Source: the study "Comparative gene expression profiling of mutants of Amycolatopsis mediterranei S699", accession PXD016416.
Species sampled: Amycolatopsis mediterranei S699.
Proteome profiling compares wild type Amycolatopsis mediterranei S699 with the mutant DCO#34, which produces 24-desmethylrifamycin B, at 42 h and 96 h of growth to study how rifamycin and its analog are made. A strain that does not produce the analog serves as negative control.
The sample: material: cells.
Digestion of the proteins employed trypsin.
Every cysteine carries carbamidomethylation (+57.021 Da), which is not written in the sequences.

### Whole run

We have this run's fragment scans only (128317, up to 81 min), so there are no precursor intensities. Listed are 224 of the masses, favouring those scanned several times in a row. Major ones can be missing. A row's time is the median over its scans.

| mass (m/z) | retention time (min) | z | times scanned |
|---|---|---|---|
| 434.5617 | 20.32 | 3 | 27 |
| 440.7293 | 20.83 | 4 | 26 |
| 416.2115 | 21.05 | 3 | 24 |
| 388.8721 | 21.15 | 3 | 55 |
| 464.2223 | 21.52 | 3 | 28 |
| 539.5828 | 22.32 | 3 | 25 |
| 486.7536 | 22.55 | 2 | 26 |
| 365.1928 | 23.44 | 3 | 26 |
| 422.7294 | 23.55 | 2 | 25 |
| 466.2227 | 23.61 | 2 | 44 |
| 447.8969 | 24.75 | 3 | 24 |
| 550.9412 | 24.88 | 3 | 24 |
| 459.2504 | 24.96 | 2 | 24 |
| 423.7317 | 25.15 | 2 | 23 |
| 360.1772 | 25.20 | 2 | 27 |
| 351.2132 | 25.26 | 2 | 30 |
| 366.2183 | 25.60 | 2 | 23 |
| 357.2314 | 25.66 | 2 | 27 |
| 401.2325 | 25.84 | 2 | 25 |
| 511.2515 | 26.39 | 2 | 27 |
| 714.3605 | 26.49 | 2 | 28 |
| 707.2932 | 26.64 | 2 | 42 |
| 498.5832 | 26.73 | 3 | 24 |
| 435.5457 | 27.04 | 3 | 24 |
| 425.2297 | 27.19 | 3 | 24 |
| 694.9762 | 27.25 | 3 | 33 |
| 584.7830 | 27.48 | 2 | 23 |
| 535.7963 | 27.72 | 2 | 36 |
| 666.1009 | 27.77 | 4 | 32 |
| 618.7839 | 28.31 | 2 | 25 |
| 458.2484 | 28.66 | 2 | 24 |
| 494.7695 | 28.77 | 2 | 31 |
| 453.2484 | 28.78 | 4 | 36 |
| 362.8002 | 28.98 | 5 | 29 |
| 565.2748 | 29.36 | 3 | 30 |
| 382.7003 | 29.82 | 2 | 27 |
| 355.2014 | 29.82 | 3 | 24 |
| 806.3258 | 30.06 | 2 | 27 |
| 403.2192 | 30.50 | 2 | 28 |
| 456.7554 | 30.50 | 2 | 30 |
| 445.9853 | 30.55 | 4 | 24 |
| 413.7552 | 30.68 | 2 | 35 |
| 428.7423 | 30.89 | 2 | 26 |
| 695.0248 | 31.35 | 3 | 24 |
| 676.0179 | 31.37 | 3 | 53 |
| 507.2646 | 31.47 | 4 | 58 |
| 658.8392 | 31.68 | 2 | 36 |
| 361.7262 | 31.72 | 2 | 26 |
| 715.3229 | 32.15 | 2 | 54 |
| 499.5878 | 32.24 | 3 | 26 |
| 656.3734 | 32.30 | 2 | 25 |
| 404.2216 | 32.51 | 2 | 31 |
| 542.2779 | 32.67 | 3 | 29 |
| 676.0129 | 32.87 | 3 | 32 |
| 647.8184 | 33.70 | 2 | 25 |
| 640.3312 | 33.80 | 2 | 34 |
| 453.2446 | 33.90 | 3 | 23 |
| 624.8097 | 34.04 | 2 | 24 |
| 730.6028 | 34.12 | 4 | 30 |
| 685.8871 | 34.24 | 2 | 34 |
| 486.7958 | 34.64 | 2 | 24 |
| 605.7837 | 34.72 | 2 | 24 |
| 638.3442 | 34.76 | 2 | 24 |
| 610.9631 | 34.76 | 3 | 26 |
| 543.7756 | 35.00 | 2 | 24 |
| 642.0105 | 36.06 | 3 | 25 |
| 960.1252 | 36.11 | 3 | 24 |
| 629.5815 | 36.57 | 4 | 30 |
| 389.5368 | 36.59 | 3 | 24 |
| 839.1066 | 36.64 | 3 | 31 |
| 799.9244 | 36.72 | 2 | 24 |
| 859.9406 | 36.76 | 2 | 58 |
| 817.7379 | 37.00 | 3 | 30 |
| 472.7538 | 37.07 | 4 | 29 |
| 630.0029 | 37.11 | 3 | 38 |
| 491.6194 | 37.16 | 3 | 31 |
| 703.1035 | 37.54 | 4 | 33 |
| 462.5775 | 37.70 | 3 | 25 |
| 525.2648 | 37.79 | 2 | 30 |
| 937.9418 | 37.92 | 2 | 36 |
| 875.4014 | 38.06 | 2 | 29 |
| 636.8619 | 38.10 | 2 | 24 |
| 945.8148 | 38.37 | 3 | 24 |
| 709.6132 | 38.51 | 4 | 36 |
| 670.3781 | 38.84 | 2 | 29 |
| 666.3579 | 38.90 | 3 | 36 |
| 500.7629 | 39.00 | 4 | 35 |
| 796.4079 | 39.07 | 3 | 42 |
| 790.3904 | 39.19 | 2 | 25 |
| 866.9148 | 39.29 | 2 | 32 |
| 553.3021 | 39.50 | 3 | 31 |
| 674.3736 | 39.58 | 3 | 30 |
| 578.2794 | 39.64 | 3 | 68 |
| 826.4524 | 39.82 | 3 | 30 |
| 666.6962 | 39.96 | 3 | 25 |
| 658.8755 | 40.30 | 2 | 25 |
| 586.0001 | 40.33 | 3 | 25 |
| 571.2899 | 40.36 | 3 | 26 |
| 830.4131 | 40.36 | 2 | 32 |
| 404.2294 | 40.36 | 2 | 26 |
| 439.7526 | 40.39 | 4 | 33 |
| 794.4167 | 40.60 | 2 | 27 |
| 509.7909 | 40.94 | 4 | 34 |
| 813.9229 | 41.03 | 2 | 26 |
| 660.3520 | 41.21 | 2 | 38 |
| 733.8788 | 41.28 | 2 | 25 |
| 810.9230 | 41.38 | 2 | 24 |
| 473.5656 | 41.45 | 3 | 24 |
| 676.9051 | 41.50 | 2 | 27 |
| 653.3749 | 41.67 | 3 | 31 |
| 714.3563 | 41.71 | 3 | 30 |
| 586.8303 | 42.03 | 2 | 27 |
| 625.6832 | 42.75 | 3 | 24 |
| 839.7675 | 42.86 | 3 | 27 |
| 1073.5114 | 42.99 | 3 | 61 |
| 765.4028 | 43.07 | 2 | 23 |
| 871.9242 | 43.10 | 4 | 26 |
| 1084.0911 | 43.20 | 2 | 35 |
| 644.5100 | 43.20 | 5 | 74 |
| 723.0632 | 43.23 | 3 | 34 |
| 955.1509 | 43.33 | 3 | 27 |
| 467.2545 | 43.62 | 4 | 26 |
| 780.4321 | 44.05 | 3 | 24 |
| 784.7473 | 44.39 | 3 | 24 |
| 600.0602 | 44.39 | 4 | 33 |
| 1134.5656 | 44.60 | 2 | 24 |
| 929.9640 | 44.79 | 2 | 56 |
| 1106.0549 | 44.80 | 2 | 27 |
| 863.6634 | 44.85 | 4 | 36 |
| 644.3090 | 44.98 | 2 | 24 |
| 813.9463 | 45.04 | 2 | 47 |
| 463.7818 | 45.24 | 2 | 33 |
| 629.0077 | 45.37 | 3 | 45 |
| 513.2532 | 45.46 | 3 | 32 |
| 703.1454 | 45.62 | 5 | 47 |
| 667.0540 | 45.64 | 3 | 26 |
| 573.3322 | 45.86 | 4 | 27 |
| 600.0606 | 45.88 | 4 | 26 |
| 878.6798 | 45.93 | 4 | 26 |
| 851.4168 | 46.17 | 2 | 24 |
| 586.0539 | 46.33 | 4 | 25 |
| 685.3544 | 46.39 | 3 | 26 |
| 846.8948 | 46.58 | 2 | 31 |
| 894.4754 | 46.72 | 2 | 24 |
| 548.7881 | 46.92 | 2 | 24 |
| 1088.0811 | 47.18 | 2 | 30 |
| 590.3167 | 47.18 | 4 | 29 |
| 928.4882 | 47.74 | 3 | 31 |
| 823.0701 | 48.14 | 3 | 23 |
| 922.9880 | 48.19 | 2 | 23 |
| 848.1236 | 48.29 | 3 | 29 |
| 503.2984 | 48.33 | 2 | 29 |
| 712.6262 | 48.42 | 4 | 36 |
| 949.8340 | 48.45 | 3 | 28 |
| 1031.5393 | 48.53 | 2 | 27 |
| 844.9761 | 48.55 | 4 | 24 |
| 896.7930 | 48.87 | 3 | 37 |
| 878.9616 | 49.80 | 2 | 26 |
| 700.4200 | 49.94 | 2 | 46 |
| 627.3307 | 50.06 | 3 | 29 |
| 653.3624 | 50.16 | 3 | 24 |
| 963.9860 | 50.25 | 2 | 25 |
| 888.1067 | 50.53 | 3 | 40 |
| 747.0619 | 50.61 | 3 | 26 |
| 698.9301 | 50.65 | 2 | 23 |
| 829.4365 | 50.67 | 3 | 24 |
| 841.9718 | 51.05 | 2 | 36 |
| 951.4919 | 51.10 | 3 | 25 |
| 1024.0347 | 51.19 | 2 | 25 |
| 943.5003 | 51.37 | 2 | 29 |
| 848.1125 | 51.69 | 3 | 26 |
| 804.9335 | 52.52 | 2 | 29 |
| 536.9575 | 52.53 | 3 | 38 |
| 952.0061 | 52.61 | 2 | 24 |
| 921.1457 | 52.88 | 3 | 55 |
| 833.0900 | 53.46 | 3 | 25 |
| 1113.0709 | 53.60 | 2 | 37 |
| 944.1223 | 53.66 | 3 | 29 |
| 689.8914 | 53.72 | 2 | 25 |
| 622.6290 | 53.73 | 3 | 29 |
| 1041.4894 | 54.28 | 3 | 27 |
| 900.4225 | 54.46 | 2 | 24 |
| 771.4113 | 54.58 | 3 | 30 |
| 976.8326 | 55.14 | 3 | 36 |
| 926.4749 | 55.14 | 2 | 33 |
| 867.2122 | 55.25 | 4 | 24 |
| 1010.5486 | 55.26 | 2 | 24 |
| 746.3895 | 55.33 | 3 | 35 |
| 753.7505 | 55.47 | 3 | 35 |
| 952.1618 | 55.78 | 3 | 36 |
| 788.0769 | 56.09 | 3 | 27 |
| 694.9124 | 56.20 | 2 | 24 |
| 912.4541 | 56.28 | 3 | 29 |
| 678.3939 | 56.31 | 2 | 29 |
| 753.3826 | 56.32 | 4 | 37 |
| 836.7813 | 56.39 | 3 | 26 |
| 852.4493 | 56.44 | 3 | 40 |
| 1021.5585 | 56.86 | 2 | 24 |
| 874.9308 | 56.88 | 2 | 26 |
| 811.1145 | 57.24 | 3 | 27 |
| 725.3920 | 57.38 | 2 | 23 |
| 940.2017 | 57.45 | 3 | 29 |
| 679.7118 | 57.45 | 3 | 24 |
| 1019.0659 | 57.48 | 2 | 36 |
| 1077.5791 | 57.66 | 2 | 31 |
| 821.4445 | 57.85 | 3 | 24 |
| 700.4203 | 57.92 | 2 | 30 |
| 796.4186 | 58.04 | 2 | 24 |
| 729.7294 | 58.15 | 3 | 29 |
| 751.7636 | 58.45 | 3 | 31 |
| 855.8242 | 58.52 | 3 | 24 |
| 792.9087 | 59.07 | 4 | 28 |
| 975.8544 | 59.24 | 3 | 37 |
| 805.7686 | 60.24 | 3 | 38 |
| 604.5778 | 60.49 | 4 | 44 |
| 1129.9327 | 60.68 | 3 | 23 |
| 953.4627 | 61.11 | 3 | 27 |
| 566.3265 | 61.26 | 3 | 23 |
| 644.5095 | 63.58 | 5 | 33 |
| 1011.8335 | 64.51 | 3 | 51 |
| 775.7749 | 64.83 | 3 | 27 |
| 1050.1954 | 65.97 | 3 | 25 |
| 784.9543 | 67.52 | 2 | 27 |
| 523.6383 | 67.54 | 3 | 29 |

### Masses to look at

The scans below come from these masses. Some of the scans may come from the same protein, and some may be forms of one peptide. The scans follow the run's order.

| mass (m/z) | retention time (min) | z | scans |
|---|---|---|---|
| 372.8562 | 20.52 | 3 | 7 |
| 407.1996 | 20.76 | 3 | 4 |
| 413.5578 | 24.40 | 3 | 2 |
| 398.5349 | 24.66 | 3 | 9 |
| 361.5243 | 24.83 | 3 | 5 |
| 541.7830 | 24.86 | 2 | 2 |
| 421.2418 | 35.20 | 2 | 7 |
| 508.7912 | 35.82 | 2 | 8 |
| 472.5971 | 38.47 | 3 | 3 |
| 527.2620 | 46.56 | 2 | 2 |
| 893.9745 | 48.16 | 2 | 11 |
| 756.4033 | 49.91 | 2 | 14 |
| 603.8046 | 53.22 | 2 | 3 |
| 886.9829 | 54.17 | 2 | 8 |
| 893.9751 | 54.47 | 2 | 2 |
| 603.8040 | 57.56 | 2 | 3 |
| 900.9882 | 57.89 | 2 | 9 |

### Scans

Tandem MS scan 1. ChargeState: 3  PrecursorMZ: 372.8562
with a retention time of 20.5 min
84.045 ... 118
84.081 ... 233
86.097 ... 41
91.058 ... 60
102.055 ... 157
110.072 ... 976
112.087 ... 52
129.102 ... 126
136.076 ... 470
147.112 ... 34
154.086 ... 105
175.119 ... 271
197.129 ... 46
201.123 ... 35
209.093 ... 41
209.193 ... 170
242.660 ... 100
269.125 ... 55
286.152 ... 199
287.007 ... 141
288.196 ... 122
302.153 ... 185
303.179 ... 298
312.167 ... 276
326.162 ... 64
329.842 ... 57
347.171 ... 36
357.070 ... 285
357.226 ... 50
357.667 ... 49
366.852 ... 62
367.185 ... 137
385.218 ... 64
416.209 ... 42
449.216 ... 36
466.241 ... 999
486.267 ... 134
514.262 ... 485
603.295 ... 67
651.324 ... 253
Proposed peptides: {"ERVEHYQR": 0.99}
From: Trehalose-6-phosphate synthase (RAM_44490, A0A9R0P710)
Peak annotations: 466.241: y3, 110.072: imm. H, 514.262: b4, 136.076: imm. Y, 303.179: y2, 175.119: y1, 651.324: b5, 286.152: b2, 302.153: y4²⁺, 102.055: a1, 367.185: prec-NH3³⁺, 486.267: a4, 84.045: imm. E-H2O, 603.295: y4, 326.162: b5²⁺, 385.218: b3, 366.852: prec-H2O³⁺, 329.842: y7³⁺, 269.125: b2-NH3, 112.087: imm. R-NH3, 357.226: a3, 357.667: y5-H2O²⁺, 416.209: y6²⁺, 449.216: y3-NH3

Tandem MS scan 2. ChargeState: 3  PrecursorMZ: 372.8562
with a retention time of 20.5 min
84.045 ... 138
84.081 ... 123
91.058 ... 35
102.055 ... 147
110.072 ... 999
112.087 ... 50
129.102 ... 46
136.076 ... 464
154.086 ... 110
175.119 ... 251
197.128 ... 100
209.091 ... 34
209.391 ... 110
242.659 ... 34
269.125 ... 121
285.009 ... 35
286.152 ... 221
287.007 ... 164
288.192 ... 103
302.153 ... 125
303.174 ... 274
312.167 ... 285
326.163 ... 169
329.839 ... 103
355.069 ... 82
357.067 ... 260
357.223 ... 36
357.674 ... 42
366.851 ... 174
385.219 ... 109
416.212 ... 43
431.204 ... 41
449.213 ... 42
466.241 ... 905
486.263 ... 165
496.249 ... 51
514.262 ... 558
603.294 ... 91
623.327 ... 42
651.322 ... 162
Same precursor as scan 1 and at about the same time. Recurring here: scan 1's b5²⁺, y1, y2, y3, y4, y4²⁺, y6²⁺ and y7³⁺.
Proposed peptides: {"ERVEHYQR": 0.99}
From: Trehalose-6-phosphate synthase (RAM_44490, A0A9R0P710)
Peak annotations: 110.072: imm. H, 466.241: y3, 514.262: b4, 136.076: imm. Y, 303.174: y2, 175.119: y1, 286.152: b2, 366.851: prec-H2O³⁺, 326.163: b5²⁺, 651.322: b5, 102.055: a1, 84.045: imm. E-H2O, 302.153: y4²⁺, 269.125: b2-NH3, 385.219: b3, 329.839: y7³⁺, 603.294: y4, 496.249: b4-H2O, 112.087: imm. R-NH3, 416.212: y6²⁺, 357.674: y5-H2O²⁺, 623.327: a5, 449.213: y3-NH3, 357.223: a3

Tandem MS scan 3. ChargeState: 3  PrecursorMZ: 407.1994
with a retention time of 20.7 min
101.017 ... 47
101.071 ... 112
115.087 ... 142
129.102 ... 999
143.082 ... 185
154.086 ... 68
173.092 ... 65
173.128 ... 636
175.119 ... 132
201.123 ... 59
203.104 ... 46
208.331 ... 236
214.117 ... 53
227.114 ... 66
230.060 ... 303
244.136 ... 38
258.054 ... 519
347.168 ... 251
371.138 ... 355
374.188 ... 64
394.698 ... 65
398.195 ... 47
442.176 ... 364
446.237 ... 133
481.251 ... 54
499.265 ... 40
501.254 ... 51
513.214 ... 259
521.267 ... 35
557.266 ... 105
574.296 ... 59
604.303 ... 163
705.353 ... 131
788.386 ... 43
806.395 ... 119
Proposed peptides: {"SRPGTM[Oxidation]QVGDR": 0.90}
From: Trehalose-6-phosphate synthase (RAM_44490, A0A9R0P710)
Peak annotations: 347.168: y3, 446.237: y4, 175.119: y1, 101.071: imm. Q, 557.266: y5-NH3, 227.114: b2-NH3, 574.296: y5, 481.251: b5-H2O, 499.265: b5

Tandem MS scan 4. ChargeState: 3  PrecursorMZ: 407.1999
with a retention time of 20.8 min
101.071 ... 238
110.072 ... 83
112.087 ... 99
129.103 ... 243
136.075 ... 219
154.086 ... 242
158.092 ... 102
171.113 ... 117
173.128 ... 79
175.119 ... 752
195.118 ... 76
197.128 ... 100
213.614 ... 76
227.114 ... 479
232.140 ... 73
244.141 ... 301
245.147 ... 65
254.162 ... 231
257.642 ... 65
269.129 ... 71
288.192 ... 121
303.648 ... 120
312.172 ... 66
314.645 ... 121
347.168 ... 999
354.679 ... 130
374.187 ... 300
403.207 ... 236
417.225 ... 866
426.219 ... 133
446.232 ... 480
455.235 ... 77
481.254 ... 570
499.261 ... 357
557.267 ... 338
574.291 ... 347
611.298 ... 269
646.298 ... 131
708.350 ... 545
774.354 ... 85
Same precursor as scan 3 and at about the same time. Shared peaks include scan 3's b5, y1, y3, y4 and y5.
Proposed peptides: {"SRPGTM[Oxidation]QVGDR": 0.99}
From: Trehalose-6-phosphate synthase (RAM_44490, A0A9R0P710)
Peak annotations: 347.168: y3, 175.119: y1, 481.254: b5-H2O, 446.232: y4, 227.114: b2-NH3, 499.261: b5, 574.291: y5, 557.267: y5-NH3, 244.141: b2, 101.071: imm. Q, 254.162: RP internal, 646.298: b6, 314.645: b6-H2O²⁺, 158.092: y1-NH3, 112.087: imm. R-NH3, 774.354: b7

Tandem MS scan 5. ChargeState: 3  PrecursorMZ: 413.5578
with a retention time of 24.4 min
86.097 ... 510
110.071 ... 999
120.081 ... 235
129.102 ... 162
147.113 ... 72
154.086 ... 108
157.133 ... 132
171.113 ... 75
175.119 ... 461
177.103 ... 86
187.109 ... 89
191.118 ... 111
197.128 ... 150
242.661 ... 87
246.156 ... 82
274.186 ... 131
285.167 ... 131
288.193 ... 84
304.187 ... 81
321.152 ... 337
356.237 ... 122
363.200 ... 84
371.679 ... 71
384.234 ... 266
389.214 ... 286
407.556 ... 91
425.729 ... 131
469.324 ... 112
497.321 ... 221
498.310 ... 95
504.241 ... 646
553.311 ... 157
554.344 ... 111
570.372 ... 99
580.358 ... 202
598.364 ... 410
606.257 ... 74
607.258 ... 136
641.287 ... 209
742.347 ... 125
Proposed peptides: {"RQVLTHDVDR": 0.99}
From: Trehalose-6-phosphate synthase (RAM_44490, A0A9R0P710)
Peak annotations: 110.071: imm. H, 504.241: y4, 86.097: imm. L/I, 175.119: y1, 598.364: b5, 321.152: y5²⁺, 389.214: y3, 384.234: b3, 497.321: b4, 580.358: b5-H2O, 285.167: b2, 425.729: b7²⁺, 742.347: y6, 356.237: a3, 469.324: a4, 570.372: a5, 407.556: prec-H2O³⁺, 371.679: y6²⁺

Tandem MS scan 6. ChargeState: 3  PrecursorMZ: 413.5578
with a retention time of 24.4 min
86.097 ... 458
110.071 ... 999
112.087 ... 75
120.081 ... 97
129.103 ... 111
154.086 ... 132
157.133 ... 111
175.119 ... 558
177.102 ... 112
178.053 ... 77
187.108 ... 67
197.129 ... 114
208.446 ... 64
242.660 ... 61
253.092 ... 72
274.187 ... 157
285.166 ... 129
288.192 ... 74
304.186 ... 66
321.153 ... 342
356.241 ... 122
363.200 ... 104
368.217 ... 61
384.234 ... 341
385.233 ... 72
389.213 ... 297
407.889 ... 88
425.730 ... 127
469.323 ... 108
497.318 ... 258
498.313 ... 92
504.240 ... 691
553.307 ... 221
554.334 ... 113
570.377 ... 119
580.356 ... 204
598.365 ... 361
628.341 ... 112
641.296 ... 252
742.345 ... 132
Same precursor as scan 5 and at about the same time. Shared peaks include scan 5's b4, b5, b7²⁺, y1, y3, y4, y5²⁺ and y6.
Proposed peptides: {"RQVLTHDVDR": 0.99}
From: Trehalose-6-phosphate synthase (RAM_44490, A0A9R0P710)
Peak annotations: 110.071: imm. H, 504.240: y4, 175.119: y1, 86.097: imm. L/I, 598.365: b5, 321.153: y5²⁺, 384.234: b3, 389.213: y3, 497.318: b4, 641.296: y5, 580.356: b5-H2O, 742.345: y6, 285.166: b2, 425.730: b7²⁺, 356.241: a3, 469.323: a4, 112.087: imm. R-NH3, 253.092: HD internal, 368.217: b6²⁺

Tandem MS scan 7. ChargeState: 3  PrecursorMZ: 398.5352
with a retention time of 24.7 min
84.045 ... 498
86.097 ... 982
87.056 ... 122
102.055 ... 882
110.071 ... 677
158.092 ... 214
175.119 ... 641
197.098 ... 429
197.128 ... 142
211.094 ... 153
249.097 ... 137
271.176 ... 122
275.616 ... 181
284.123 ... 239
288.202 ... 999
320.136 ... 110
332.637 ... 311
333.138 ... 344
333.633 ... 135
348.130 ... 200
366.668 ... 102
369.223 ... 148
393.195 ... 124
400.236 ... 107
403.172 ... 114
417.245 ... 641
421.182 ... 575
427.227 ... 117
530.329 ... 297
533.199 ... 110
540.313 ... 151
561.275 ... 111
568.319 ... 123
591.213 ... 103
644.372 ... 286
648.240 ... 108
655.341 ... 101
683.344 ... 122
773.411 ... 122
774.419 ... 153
Proposed peptides: no confident match

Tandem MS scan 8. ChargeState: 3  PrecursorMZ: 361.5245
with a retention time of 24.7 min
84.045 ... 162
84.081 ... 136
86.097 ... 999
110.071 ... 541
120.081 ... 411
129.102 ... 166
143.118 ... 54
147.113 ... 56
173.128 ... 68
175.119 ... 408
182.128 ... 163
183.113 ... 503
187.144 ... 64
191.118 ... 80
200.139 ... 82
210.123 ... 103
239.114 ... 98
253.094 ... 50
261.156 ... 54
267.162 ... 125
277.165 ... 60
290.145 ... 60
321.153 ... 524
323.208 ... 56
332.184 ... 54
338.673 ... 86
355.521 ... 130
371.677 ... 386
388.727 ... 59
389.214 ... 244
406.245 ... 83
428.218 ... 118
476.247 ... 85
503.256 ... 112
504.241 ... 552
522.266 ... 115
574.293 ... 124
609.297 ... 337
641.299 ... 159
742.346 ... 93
Relative to scan 5, the neutral mass is about 156.10 Da lighter. The peaks in common include that scan's y1, y3, y4, y5²⁺, y6 and y6²⁺.
Proposed peptides: {"QVLTHDVDR": 0.99}
From: Trehalose-6-phosphate synthase (RAM_44490, A0A9R0P710)
Peak annotations: 86.097: imm. L/I, 504.241: y4, 110.071: imm. H, 321.153: y5²⁺, 175.119: y1, 371.677: y6²⁺, 389.214: y3, 84.045: imm. Q-NH3, 641.299: y5, 355.521: prec-H2O³⁺, 428.218: y7²⁺, 210.123: b2-H2O, 239.114: TH internal, 742.346: y6, 338.673: b6-H2O²⁺, 200.139: a2, 290.145: y2, 323.208: b3-H2O, 253.094: HD internal

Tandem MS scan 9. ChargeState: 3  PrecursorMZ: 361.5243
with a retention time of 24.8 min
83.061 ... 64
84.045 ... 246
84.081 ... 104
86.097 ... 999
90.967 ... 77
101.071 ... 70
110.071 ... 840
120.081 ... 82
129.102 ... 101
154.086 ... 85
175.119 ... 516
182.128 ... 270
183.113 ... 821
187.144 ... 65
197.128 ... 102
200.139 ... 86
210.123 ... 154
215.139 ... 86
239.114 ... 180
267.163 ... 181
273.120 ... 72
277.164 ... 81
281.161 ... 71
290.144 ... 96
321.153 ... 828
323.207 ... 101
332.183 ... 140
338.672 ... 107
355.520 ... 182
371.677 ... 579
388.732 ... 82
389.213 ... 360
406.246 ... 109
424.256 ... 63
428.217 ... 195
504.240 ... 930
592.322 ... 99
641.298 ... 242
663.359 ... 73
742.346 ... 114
The same precursor as scan 8 and at about the same time. The peaks in common include that scan's y2, y3, y4, y5, y5²⁺, y6, y6²⁺ and y7²⁺.
Proposed peptides: {"QVLTHDVDR": 0.99}
From: Trehalose-6-phosphate synthase (RAM_44490, A0A9R0P710)
Peak annotations: 86.097: imm. L/I, 504.240: y4, 110.071: imm. H, 321.153: y5²⁺, 371.677: y6²⁺, 175.119: y1, 389.213: y3, 84.045: imm. Q-NH3, 641.298: y5, 428.217: y7²⁺, 355.520: prec-H2O³⁺, 239.114: TH internal, 210.123: b2-H2O, 742.346: y6, 338.672: b6-H2O²⁺, 197.128: LT-H2O internal, 323.207: b3-H2O, 290.144: y2, 215.139: LT internal, 200.139: a2, 273.120: y2-NH3, 281.161: b5-H2O²⁺, 101.071: a1, 187.144: LT-CO internal, 424.256: b4-H2O

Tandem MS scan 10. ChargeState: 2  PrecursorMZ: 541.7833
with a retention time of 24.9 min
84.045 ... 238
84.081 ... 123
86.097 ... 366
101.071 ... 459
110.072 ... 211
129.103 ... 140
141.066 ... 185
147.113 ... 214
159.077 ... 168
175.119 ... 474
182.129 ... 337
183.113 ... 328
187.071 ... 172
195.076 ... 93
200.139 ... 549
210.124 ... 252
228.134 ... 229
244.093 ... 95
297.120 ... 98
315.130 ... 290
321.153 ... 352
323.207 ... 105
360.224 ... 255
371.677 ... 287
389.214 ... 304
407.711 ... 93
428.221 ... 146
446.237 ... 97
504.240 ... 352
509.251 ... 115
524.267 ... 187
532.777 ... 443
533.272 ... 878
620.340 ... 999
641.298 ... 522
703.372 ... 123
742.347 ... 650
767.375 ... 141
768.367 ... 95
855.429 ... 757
The same neutral mass as scan 8, at another charge and at about the same time. Recurring here: that scan's y1, y3, y4, y5, y5²⁺, y6, y6²⁺ and y7²⁺.
Proposed peptides: {"QVLTHDVDR": 0.99}
From: Trehalose-6-phosphate synthase (RAM_44490, A0A9R0P710)
Peak annotations: 533.272: prec-NH3²⁺, 855.429: y7, 742.347: y6, 200.139: a2, 641.298: y5, 175.119: y1, 101.071: a1, 532.777: prec-H2O²⁺, 86.097: imm. L/I, 504.240: y4, 321.153: y5²⁺, 389.214: y3, 371.677: y6²⁺, 210.124: b2-H2O, 84.045: imm. Q-NH3, 228.134: b2, 110.072: imm. H, 428.221: y7²⁺, 323.207: b3-H2O

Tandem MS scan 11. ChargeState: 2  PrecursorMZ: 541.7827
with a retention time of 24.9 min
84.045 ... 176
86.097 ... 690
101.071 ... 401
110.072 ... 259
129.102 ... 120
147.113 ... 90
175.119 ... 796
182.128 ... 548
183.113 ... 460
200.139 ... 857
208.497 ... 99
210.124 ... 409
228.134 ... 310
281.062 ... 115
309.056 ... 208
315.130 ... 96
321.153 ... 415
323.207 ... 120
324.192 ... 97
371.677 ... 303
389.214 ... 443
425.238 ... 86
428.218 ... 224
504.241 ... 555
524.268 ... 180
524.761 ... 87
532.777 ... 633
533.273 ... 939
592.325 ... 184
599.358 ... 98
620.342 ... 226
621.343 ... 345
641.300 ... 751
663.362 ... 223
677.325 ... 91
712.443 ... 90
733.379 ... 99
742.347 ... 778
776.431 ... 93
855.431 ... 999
The same neutral mass as scan 9, at another charge and at about the same time. Shared peaks include scan 9's y1, y3, y4, y5, y5²⁺, y6, y6²⁺ and y7²⁺.
Proposed peptides: {"QVLTHDVDR": 0.99}
From: Trehalose-6-phosphate synthase (RAM_44490, A0A9R0P710)
Peak annotations: 855.431: y7, 533.273: prec-NH3²⁺, 200.139: a2, 175.119: y1, 742.347: y6, 641.300: y5, 86.097: imm. L/I, 532.777: prec-H2O²⁺, 504.241: y4, 389.214: y3, 321.153: y5²⁺, 210.124: b2-H2O, 101.071: a1, 228.134: b2, 371.677: y6²⁺, 110.072: imm. H, 428.218: y7²⁺, 84.045: imm. Q-NH3, 323.207: b3-H2O, 324.192: b3-NH3, 677.325: b6-NH3, 425.238: b4-NH3

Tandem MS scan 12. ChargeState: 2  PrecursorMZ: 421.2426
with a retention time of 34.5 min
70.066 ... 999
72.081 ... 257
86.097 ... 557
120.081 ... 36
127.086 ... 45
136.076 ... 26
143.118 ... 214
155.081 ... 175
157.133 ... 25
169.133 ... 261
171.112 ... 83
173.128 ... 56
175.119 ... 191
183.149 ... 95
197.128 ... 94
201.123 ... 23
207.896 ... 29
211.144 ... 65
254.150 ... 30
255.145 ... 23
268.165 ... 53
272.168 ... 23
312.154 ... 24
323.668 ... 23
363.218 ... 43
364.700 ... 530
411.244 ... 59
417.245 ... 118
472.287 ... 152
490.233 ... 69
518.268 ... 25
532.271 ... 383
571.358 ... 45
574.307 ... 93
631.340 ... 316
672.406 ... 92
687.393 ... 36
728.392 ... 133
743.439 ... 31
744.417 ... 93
Proposed peptides: {"LPVDLER": 0.99}
From: Trehalose-6-phosphate synthase (RAM_44490, A0A9R0P710)
Peak annotations: 70.066: imm. P, 86.097: imm. L/I, 364.700: y6²⁺, 532.271: y4, 631.340: y5, 169.133: PV-CO internal, 72.081: imm. V, 175.119: y1, 728.392: y6, 417.245: y3, 183.149: a2, 197.128: PV internal, 211.144: b2, 312.154: PVD internal

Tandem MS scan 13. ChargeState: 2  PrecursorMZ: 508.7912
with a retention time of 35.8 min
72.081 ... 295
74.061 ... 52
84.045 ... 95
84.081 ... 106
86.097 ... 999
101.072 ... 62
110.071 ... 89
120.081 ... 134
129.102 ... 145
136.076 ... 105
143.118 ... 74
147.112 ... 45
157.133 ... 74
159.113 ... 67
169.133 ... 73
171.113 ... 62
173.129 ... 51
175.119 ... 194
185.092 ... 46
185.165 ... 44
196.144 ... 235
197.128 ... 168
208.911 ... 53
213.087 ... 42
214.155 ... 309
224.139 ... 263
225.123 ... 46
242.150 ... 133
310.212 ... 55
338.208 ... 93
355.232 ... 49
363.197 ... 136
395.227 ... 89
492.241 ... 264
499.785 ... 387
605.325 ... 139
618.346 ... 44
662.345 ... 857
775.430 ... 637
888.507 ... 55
Proposed peptides: {"QLIGLESTR": 0.99}
From: Trehalose-6-phosphate synthase (RAM_44490, A0A9R0P710)
Peak annotations: 86.097: imm. L/I, 662.345: y6, 775.430: y7, 499.785: prec-H2O²⁺, 214.155: a2, 492.241: y4, 224.139: b2-H2O, 175.119: y1, 605.325: y5, 363.197: y3, 242.150: b2, 84.045: imm. E-H2O, 338.208: b3-NH3, 395.227: b4-NH3, 143.118: IG-CO internal, 101.072: a1, 171.113: IG internal, 888.507: y8, 74.061: imm. T, 355.232: b3, 225.123: b2-NH3

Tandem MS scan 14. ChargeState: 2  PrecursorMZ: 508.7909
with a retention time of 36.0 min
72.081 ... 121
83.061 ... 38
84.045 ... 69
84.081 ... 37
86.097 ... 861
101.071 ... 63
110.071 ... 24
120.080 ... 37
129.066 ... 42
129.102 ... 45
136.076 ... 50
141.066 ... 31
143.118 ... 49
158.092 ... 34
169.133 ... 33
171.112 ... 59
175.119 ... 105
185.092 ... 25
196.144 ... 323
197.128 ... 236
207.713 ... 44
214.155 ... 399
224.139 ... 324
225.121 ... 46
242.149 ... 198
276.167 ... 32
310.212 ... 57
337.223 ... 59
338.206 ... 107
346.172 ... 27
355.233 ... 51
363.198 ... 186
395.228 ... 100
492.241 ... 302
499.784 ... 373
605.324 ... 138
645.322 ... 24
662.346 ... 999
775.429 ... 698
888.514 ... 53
Same precursor as scan 13 and at about the same time. Shared peaks include that scan's b3, y1, y3, y4, y5, y6, y7 and y8.
Proposed peptides: {"QLIGLESTR": 0.99}
From: Trehalose-6-phosphate synthase (RAM_44490, A0A9R0P710)
Peak annotations: 662.346: y6, 86.097: imm. L/I, 775.429: y7, 214.155: a2, 499.784: prec-H2O²⁺, 224.139: b2-H2O, 492.241: y4, 242.149: b2, 363.198: y3, 605.324: y5, 338.206: b3-NH3, 175.119: y1, 395.228: b4-NH3, 84.045: imm. E-H2O, 101.071: a1, 337.223: b3-H2O, 171.112: IG internal, 888.514: y8, 355.233: b3, 143.118: IG-CO internal, 225.121: b2-NH3, 158.092: y1-NH3, 276.167: y2, 346.172: y3-NH3, 645.322: y6-NH3

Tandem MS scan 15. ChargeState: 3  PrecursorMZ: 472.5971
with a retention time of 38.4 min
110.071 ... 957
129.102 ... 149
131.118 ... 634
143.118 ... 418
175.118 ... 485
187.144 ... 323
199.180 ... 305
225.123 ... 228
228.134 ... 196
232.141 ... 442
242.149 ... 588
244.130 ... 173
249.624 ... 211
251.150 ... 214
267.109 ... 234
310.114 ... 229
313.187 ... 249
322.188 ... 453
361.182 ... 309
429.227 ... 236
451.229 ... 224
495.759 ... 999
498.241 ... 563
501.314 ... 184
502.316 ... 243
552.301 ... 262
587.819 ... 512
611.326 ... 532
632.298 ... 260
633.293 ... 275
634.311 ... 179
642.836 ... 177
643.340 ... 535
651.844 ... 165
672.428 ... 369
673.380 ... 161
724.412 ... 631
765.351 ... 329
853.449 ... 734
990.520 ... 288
Proposed peptides: {"LQALHELLHEGR": 0.99}
From: Trehalose-6-phosphate synthase (RAM_44490, A0A9R0P710)
Peak annotations: 495.759: y8²⁺, 110.071: imm. H, 853.449: y7, 724.412: y6, 242.149: b2, 498.241: y4, 643.340: y11-NH3²⁺, 611.326: y5, 587.819: y10²⁺, 175.118: y1, 322.188: ALH internal, 232.141: y2, 361.182: y3, 552.301: y9²⁺, 313.187: b3, 267.109: HE internal, 225.123: b2-NH3, 451.229: ALHE internal, 251.150: LH internal, 249.624: y4²⁺, 651.844: y11²⁺

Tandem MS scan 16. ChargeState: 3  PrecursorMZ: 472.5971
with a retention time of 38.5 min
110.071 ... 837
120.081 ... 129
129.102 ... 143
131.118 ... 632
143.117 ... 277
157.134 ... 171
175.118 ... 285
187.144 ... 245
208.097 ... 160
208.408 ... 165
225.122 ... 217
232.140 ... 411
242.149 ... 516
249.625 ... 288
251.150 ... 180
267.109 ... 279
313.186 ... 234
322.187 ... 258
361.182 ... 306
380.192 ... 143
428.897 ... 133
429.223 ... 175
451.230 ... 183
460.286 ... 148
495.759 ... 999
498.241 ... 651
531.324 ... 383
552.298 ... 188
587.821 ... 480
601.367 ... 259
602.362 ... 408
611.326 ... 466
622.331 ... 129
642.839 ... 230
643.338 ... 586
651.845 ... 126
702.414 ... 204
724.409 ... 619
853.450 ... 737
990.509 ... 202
Same precursor as scan 15 and at about the same time. Recurring here: scan 15's y4²⁺, y5, y6, y7, y8²⁺, y9²⁺, y10²⁺ and y11²⁺.
Proposed peptides: {"LQALHELLHEGR": 0.99}
From: Trehalose-6-phosphate synthase (RAM_44490, A0A9R0P710)
Peak annotations: 495.759: y8²⁺, 110.071: imm. H, 853.450: y7, 498.241: y4, 724.409: y6, 643.338: y11-NH3²⁺, 242.149: b2, 587.821: y10²⁺, 611.326: y5, 232.140: y2, 361.182: y3, 249.625: y4²⁺, 175.118: y1, 267.109: HE internal, 322.187: ALH internal, 313.186: b3, 642.839: y11-H2O²⁺, 225.122: b2-NH3, 990.509: y8, 552.298: y9²⁺, 451.230: ALHE internal, 251.150: LH internal, 380.192: LHE internal, 651.845: y11²⁺

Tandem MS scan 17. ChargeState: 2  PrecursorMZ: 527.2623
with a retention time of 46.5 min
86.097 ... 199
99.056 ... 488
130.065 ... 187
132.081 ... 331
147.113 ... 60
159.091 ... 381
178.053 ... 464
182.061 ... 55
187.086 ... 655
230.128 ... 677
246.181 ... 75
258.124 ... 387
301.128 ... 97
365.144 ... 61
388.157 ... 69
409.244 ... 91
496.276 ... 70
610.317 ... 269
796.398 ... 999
Proposed peptides: {"AWWNSYVK": 0.99}
From: Trehalose-6-phosphate synthase (RAM_44490, A0A9R0P710)
Peak annotations: 796.398: y6, 230.128: a2, 258.124: b2, 159.091: imm. W, 610.317: y5, 301.128: WN internal, 409.244: y3, 246.181: y2, 496.276: y4, 365.144: NSY internal, 147.113: y1

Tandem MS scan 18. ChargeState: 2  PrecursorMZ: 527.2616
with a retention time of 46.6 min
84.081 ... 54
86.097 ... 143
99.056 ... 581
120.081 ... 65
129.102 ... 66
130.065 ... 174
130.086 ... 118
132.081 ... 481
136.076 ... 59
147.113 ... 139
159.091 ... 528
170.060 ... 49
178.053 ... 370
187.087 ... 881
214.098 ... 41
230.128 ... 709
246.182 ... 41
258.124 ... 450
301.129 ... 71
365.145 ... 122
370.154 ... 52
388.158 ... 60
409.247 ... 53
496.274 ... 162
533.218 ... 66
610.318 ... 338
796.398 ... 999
The same precursor as scan 17 and at about the same time. Shared peaks include scan 17's b2, y1, y2, y3, y4, y5 and y6.
Proposed peptides: {"AWWNSYVK": 0.99}
From: Trehalose-6-phosphate synthase (RAM_44490, A0A9R0P710)
Peak annotations: 796.398: y6, 230.128: a2, 159.091: imm. W, 258.124: b2, 610.318: y5, 496.274: y4, 147.113: y1, 365.145: NSY internal, 130.086: y1-NH3, 301.129: WN internal, 129.102: y1-H2O, 136.076: imm. Y, 84.081: imm. K-NH3, 409.247: y3, 246.182: y2

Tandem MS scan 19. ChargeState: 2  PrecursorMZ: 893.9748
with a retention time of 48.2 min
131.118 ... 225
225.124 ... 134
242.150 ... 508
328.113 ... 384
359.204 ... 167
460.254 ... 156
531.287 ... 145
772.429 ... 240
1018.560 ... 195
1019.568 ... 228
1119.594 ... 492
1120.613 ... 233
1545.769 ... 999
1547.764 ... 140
Proposed peptides: {"LQPDDVTFVQLATPSR": 0.90}
From: Trehalose-6-phosphate synthase (RAM_44490, A0A9R0P710)
Peak annotations: 1545.769: y14, 242.150: b2, 1119.594: y10, 328.113: PDD internal, 772.429: y7, 1019.568: y9 iso1, 1018.560: y9, 359.204: y3, 460.254: y4, 531.287: y5, 225.124: b2-NH3

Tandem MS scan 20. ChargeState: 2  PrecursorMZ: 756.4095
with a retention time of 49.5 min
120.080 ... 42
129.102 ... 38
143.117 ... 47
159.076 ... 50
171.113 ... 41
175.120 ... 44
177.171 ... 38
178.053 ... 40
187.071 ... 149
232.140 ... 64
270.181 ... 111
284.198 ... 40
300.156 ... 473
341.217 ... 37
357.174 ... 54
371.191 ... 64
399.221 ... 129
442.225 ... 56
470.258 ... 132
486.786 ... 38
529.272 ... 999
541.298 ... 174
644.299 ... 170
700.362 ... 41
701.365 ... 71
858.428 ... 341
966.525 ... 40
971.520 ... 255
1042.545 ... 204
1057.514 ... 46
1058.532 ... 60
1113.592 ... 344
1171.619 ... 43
Proposed peptides: {"DALVAAITLDPAEGR": 0.99}
From: Trehalose-6-phosphate synthase (RAM_44490, A0A9R0P710)
Peak annotations: 529.272: y5, 300.156: b3, 1113.592: y11, 858.428: y8, 971.520: y9, 1042.545: y10, 541.298: b6, 644.299: y6, 187.071: b2, 470.258: b5, 399.221: b4, 232.140: y2, 159.076: a2, 143.117: VA-CO internal, 175.120: y1, 171.113: VA internal, 284.198: ALV internal

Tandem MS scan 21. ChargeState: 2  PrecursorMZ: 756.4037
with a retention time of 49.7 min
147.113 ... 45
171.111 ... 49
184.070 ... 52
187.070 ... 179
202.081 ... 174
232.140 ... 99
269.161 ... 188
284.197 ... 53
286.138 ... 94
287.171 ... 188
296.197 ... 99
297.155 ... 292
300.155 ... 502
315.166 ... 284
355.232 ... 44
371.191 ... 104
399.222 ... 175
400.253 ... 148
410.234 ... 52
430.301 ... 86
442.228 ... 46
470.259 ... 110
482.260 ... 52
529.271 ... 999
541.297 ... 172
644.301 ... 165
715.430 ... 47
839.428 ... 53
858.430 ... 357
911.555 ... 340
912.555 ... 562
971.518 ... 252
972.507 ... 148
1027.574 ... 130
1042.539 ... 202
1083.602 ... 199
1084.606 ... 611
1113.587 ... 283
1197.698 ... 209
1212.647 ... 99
The same precursor as scan 20 and at about the same time. The peaks in common include scan 20's b6, y2, y5, y6, y8, y9, y10 and y11.
Proposed peptides: {"DALVAAITLDPAEGR": 0.99}
From: Trehalose-6-phosphate synthase (RAM_44490, A0A9R0P710)
Peak annotations: 529.271: y5, 300.155: b3, 858.430: y8, 1113.587: y11, 971.518: y9, 1042.539: y10, 187.070: b2, 399.222: b4, 541.297: b6, 644.301: y6, 470.259: b5, 232.140: y2, 1212.647: y12, 284.197: ALV internal, 171.111: VA internal, 355.232: ALVA internal
Apparently also in the isolation window: GGSLLGDPVVADLAVK, charge 2, m/z 755.93; its peaks: 147.113: y1, 202.081: b3, 315.166: b4, 430.301: y4, 715.430: y7, 911.555: y9, 1083.602: y11

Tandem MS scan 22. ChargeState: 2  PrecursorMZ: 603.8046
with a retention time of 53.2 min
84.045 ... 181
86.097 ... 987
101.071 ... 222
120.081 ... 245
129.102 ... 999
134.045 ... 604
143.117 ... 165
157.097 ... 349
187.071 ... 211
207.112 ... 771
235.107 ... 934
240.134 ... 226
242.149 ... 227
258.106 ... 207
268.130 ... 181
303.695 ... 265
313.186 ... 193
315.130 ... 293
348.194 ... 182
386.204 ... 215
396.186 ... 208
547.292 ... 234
Proposed peptides: {"SFLQALGAEGVD": 0.90}
From: Trehalose-6-phosphate synthase (RAM_44490, A0A9R0P710)
Peak annotations: 129.102: GV-CO internal, 86.097: imm. L/I, 235.107: b2, 207.112: a2, 134.045: y1, 157.097: GV internal, 315.130: GAEG internal, 120.081: imm. F, 547.292: b5, 242.149: LQ internal, 101.071: imm. Q, 187.071: EG internal, 313.186: LQA internal, 348.194: b3, 84.045: imm. E-H2O

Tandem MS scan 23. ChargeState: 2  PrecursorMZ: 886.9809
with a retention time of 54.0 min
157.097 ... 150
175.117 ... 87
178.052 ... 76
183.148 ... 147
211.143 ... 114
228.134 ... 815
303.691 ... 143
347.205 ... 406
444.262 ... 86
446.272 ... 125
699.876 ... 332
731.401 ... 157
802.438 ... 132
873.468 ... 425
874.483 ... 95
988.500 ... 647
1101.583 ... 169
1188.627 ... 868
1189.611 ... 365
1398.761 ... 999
Proposed peptides: {"VGAFPISIDAAGLDSLAR": 0.99}
From: Trehalose-6-phosphate synthase (RAM_44490, A0A9R0P710)
Peak annotations: 1398.761: y14, 1188.627: y12, 228.134: b3, 988.500: y10, 873.468: y9, 699.876: y14²⁺, 1101.583: y11, 731.401: y7, 157.097: b2, 183.148: PI-CO internal, 802.438: y8, 446.272: y4, 211.143: PI internal, 175.117: y1

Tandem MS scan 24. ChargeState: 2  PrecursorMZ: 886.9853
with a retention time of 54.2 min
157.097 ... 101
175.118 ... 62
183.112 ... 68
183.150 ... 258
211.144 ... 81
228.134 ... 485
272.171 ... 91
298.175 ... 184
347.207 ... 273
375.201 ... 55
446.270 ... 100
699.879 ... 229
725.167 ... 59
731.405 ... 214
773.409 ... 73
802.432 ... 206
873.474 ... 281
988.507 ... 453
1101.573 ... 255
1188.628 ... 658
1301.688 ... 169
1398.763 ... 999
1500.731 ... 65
The same precursor as scan 23 and at about the same time. Recurring here: that scan's y7, y8, y9, y10, y11, y12, y14 and y14²⁺.
Proposed peptides: {"VGAFPISIDAAGLDSLAR": 0.99}
From: Trehalose-6-phosphate synthase (RAM_44490, A0A9R0P710)
Peak annotations: 1398.763: y14, 1188.628: y12, 228.134: b3, 988.507: y10, 873.474: y9, 347.207: a4, 183.150: PI-CO internal, 1101.573: y11, 699.879: y14²⁺, 731.405: y7, 802.432: y8, 298.175: PIS internal, 1301.688: y13, 157.097: b2, 446.270: y4, 211.144: PI internal, 773.409: y15²⁺, 175.118: y1, 375.201: b4

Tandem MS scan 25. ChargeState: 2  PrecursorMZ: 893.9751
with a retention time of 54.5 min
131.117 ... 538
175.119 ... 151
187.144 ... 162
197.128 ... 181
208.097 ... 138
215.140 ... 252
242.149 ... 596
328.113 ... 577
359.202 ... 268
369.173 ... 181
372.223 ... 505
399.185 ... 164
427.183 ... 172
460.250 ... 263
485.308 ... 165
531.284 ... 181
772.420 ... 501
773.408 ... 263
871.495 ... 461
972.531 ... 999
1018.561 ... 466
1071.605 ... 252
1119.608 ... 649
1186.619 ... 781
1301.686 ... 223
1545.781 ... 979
The same precursor as scan 19, but 6 min later. Shared peaks include that scan's b2, y3, y4, y5, y7, y9, y10 and y14.
Proposed peptides: {"LQPDDVTFVQLATPSR": 0.99}
From: Trehalose-6-phosphate synthase (RAM_44490, A0A9R0P710)
Peak annotations: 1545.781: y14, 1119.608: y10, 242.149: b2, 328.113: PDD internal, 772.420: y7, 1018.561: y9, 871.495: y8, 359.202: y3, 460.250: y4, 531.284: y5, 427.183: PDDV internal, 175.119: y1

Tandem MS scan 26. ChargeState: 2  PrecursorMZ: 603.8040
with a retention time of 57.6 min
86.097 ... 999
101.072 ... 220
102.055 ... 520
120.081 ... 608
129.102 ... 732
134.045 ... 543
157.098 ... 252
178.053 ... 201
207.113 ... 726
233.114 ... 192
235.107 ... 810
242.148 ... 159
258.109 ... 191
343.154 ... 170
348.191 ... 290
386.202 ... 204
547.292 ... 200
Same precursor as scan 22, but 4 min later. Shared peaks include that scan's b2, b3, b5 and y1.
Proposed peptides: {"SFLQALGAEGVD": 0.90}
From: Trehalose-6-phosphate synthase (RAM_44490, A0A9R0P710)
Peak annotations: 86.097: imm. L/I, 235.107: b2, 129.102: GV-CO internal, 207.113: a2, 120.081: imm. F, 134.045: y1, 102.055: imm. E, 348.191: b3, 157.098: GV internal, 101.072: imm. Q, 547.292: b5, 233.114: y2, 258.109: GAE internal, 242.148: LQ internal

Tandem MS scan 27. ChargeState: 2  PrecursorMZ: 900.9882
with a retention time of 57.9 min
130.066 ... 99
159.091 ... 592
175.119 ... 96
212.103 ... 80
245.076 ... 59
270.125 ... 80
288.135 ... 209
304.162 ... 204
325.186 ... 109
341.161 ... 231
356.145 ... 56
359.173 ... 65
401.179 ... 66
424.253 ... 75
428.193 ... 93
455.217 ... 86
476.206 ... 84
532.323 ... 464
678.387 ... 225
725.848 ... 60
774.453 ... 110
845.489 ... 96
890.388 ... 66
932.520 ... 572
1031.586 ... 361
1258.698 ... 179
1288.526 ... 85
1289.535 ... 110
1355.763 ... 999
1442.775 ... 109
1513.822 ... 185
Proposed peptides: {"WTASPGGLVSALEPFLR": 0.99}
From: Trehalose-6-phosphate synthase (RAM_44490, A0A9R0P710)
Peak annotations: 1355.763: y13, 159.091: imm. W, 932.520: y8, 532.323: y4, 1031.586: y9, 341.161: b3-H2O, 678.387: y13²⁺, 288.135: b2, 1513.822: y15, 1258.698: y12, 774.453: y6, 325.186: PGGL internal, 845.489: y7, 175.119: y1, 428.193: b4-H2O, 212.103: PGG internal, 270.125: b2-H2O, 424.253: PGGLV internal, 359.173: b3

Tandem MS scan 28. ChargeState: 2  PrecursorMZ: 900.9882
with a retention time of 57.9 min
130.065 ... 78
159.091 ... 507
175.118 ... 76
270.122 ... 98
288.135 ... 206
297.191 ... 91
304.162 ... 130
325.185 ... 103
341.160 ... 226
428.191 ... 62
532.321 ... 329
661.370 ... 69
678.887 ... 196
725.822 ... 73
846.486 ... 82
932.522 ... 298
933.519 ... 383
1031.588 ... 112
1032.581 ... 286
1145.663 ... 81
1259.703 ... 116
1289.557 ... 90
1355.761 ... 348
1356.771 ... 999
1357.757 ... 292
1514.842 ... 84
Same precursor as scan 27 and at about the same time. Recurring here: scan 27's b2, y1, y4, y8, y9 and y13.
Proposed peptides: {"WTASPGGLVSALEPFLR": 0.90}
From: Trehalose-6-phosphate synthase (RAM_44490, A0A9R0P710)
Peak annotations: 159.091: imm. W, 1355.761: y13, 532.321: y4, 932.522: y8, 341.160: b3-H2O, 288.135: b2, 1031.588: y9, 325.185: PGGL internal, 270.122: b2-H2O, 175.118: y1, 661.370: y5, 428.191: b4-H2O

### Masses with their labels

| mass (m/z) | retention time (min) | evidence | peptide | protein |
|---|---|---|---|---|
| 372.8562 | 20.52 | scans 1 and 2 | ERVEHYQR | Trehalose-6-phosphate synthase (A0A9R0P710) |
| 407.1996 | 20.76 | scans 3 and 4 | SRPGTM[Oxidation]QVGDR | Trehalose-6-phosphate synthase (A0A9R0P710) |
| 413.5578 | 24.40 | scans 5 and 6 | RQVLTHDVDR | Trehalose-6-phosphate synthase (A0A9R0P710) |
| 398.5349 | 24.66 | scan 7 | unknown | - |
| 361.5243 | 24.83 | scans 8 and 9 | QVLTHDVDR | Trehalose-6-phosphate synthase (A0A9R0P710) |
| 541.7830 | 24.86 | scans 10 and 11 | QVLTHDVDR | Trehalose-6-phosphate synthase (A0A9R0P710) |
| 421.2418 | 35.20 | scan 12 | LPVDLER | Trehalose-6-phosphate synthase (A0A9R0P710) |
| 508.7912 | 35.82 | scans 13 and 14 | QLIGLESTR | Trehalose-6-phosphate synthase (A0A9R0P710) |
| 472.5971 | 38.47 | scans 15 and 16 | LQALHELLHEGR | Trehalose-6-phosphate synthase (A0A9R0P710) |
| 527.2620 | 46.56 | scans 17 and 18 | AWWNSYVK | Trehalose-6-phosphate synthase (A0A9R0P710) |
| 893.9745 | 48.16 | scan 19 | LQPDDVTFVQLATPSR | Trehalose-6-phosphate synthase (A0A9R0P710) |
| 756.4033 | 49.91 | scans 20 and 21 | DALVAAITLDPAEGR | Trehalose-6-phosphate synthase (A0A9R0P710) |
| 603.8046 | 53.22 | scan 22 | SFLQALGAEGVD | Trehalose-6-phosphate synthase (A0A9R0P710) |
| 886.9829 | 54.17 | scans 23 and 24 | VGAFPISIDAAGLDSLAR | Trehalose-6-phosphate synthase (A0A9R0P710) |
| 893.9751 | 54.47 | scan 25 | LQPDDVTFVQLATPSR | Trehalose-6-phosphate synthase (A0A9R0P710) |
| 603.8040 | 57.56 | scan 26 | SFLQALGAEGVD | Trehalose-6-phosphate synthase (A0A9R0P710) |
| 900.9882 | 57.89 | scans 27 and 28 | WTASPGGLVSALEPFLR | Trehalose-6-phosphate synthase (A0A9R0P710) |

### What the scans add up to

- Scans 1, 2, 3, 4, 5, 6, 8, 9, 10, 11, 12, 13, 14, 15, 16, 17, 18, 19, 20, 21, 22, 23, 24, 25, 26, 27 and 28: 13 peptides of Trehalose-6-phosphate synthase (RAM_44490, A0A9R0P710). These scans cover residues 20-26, 34-50, 115-122, 214-222, 229-239, 243-260, 298-333, 434-448, 456-465 and 469-480 of its 480 residues.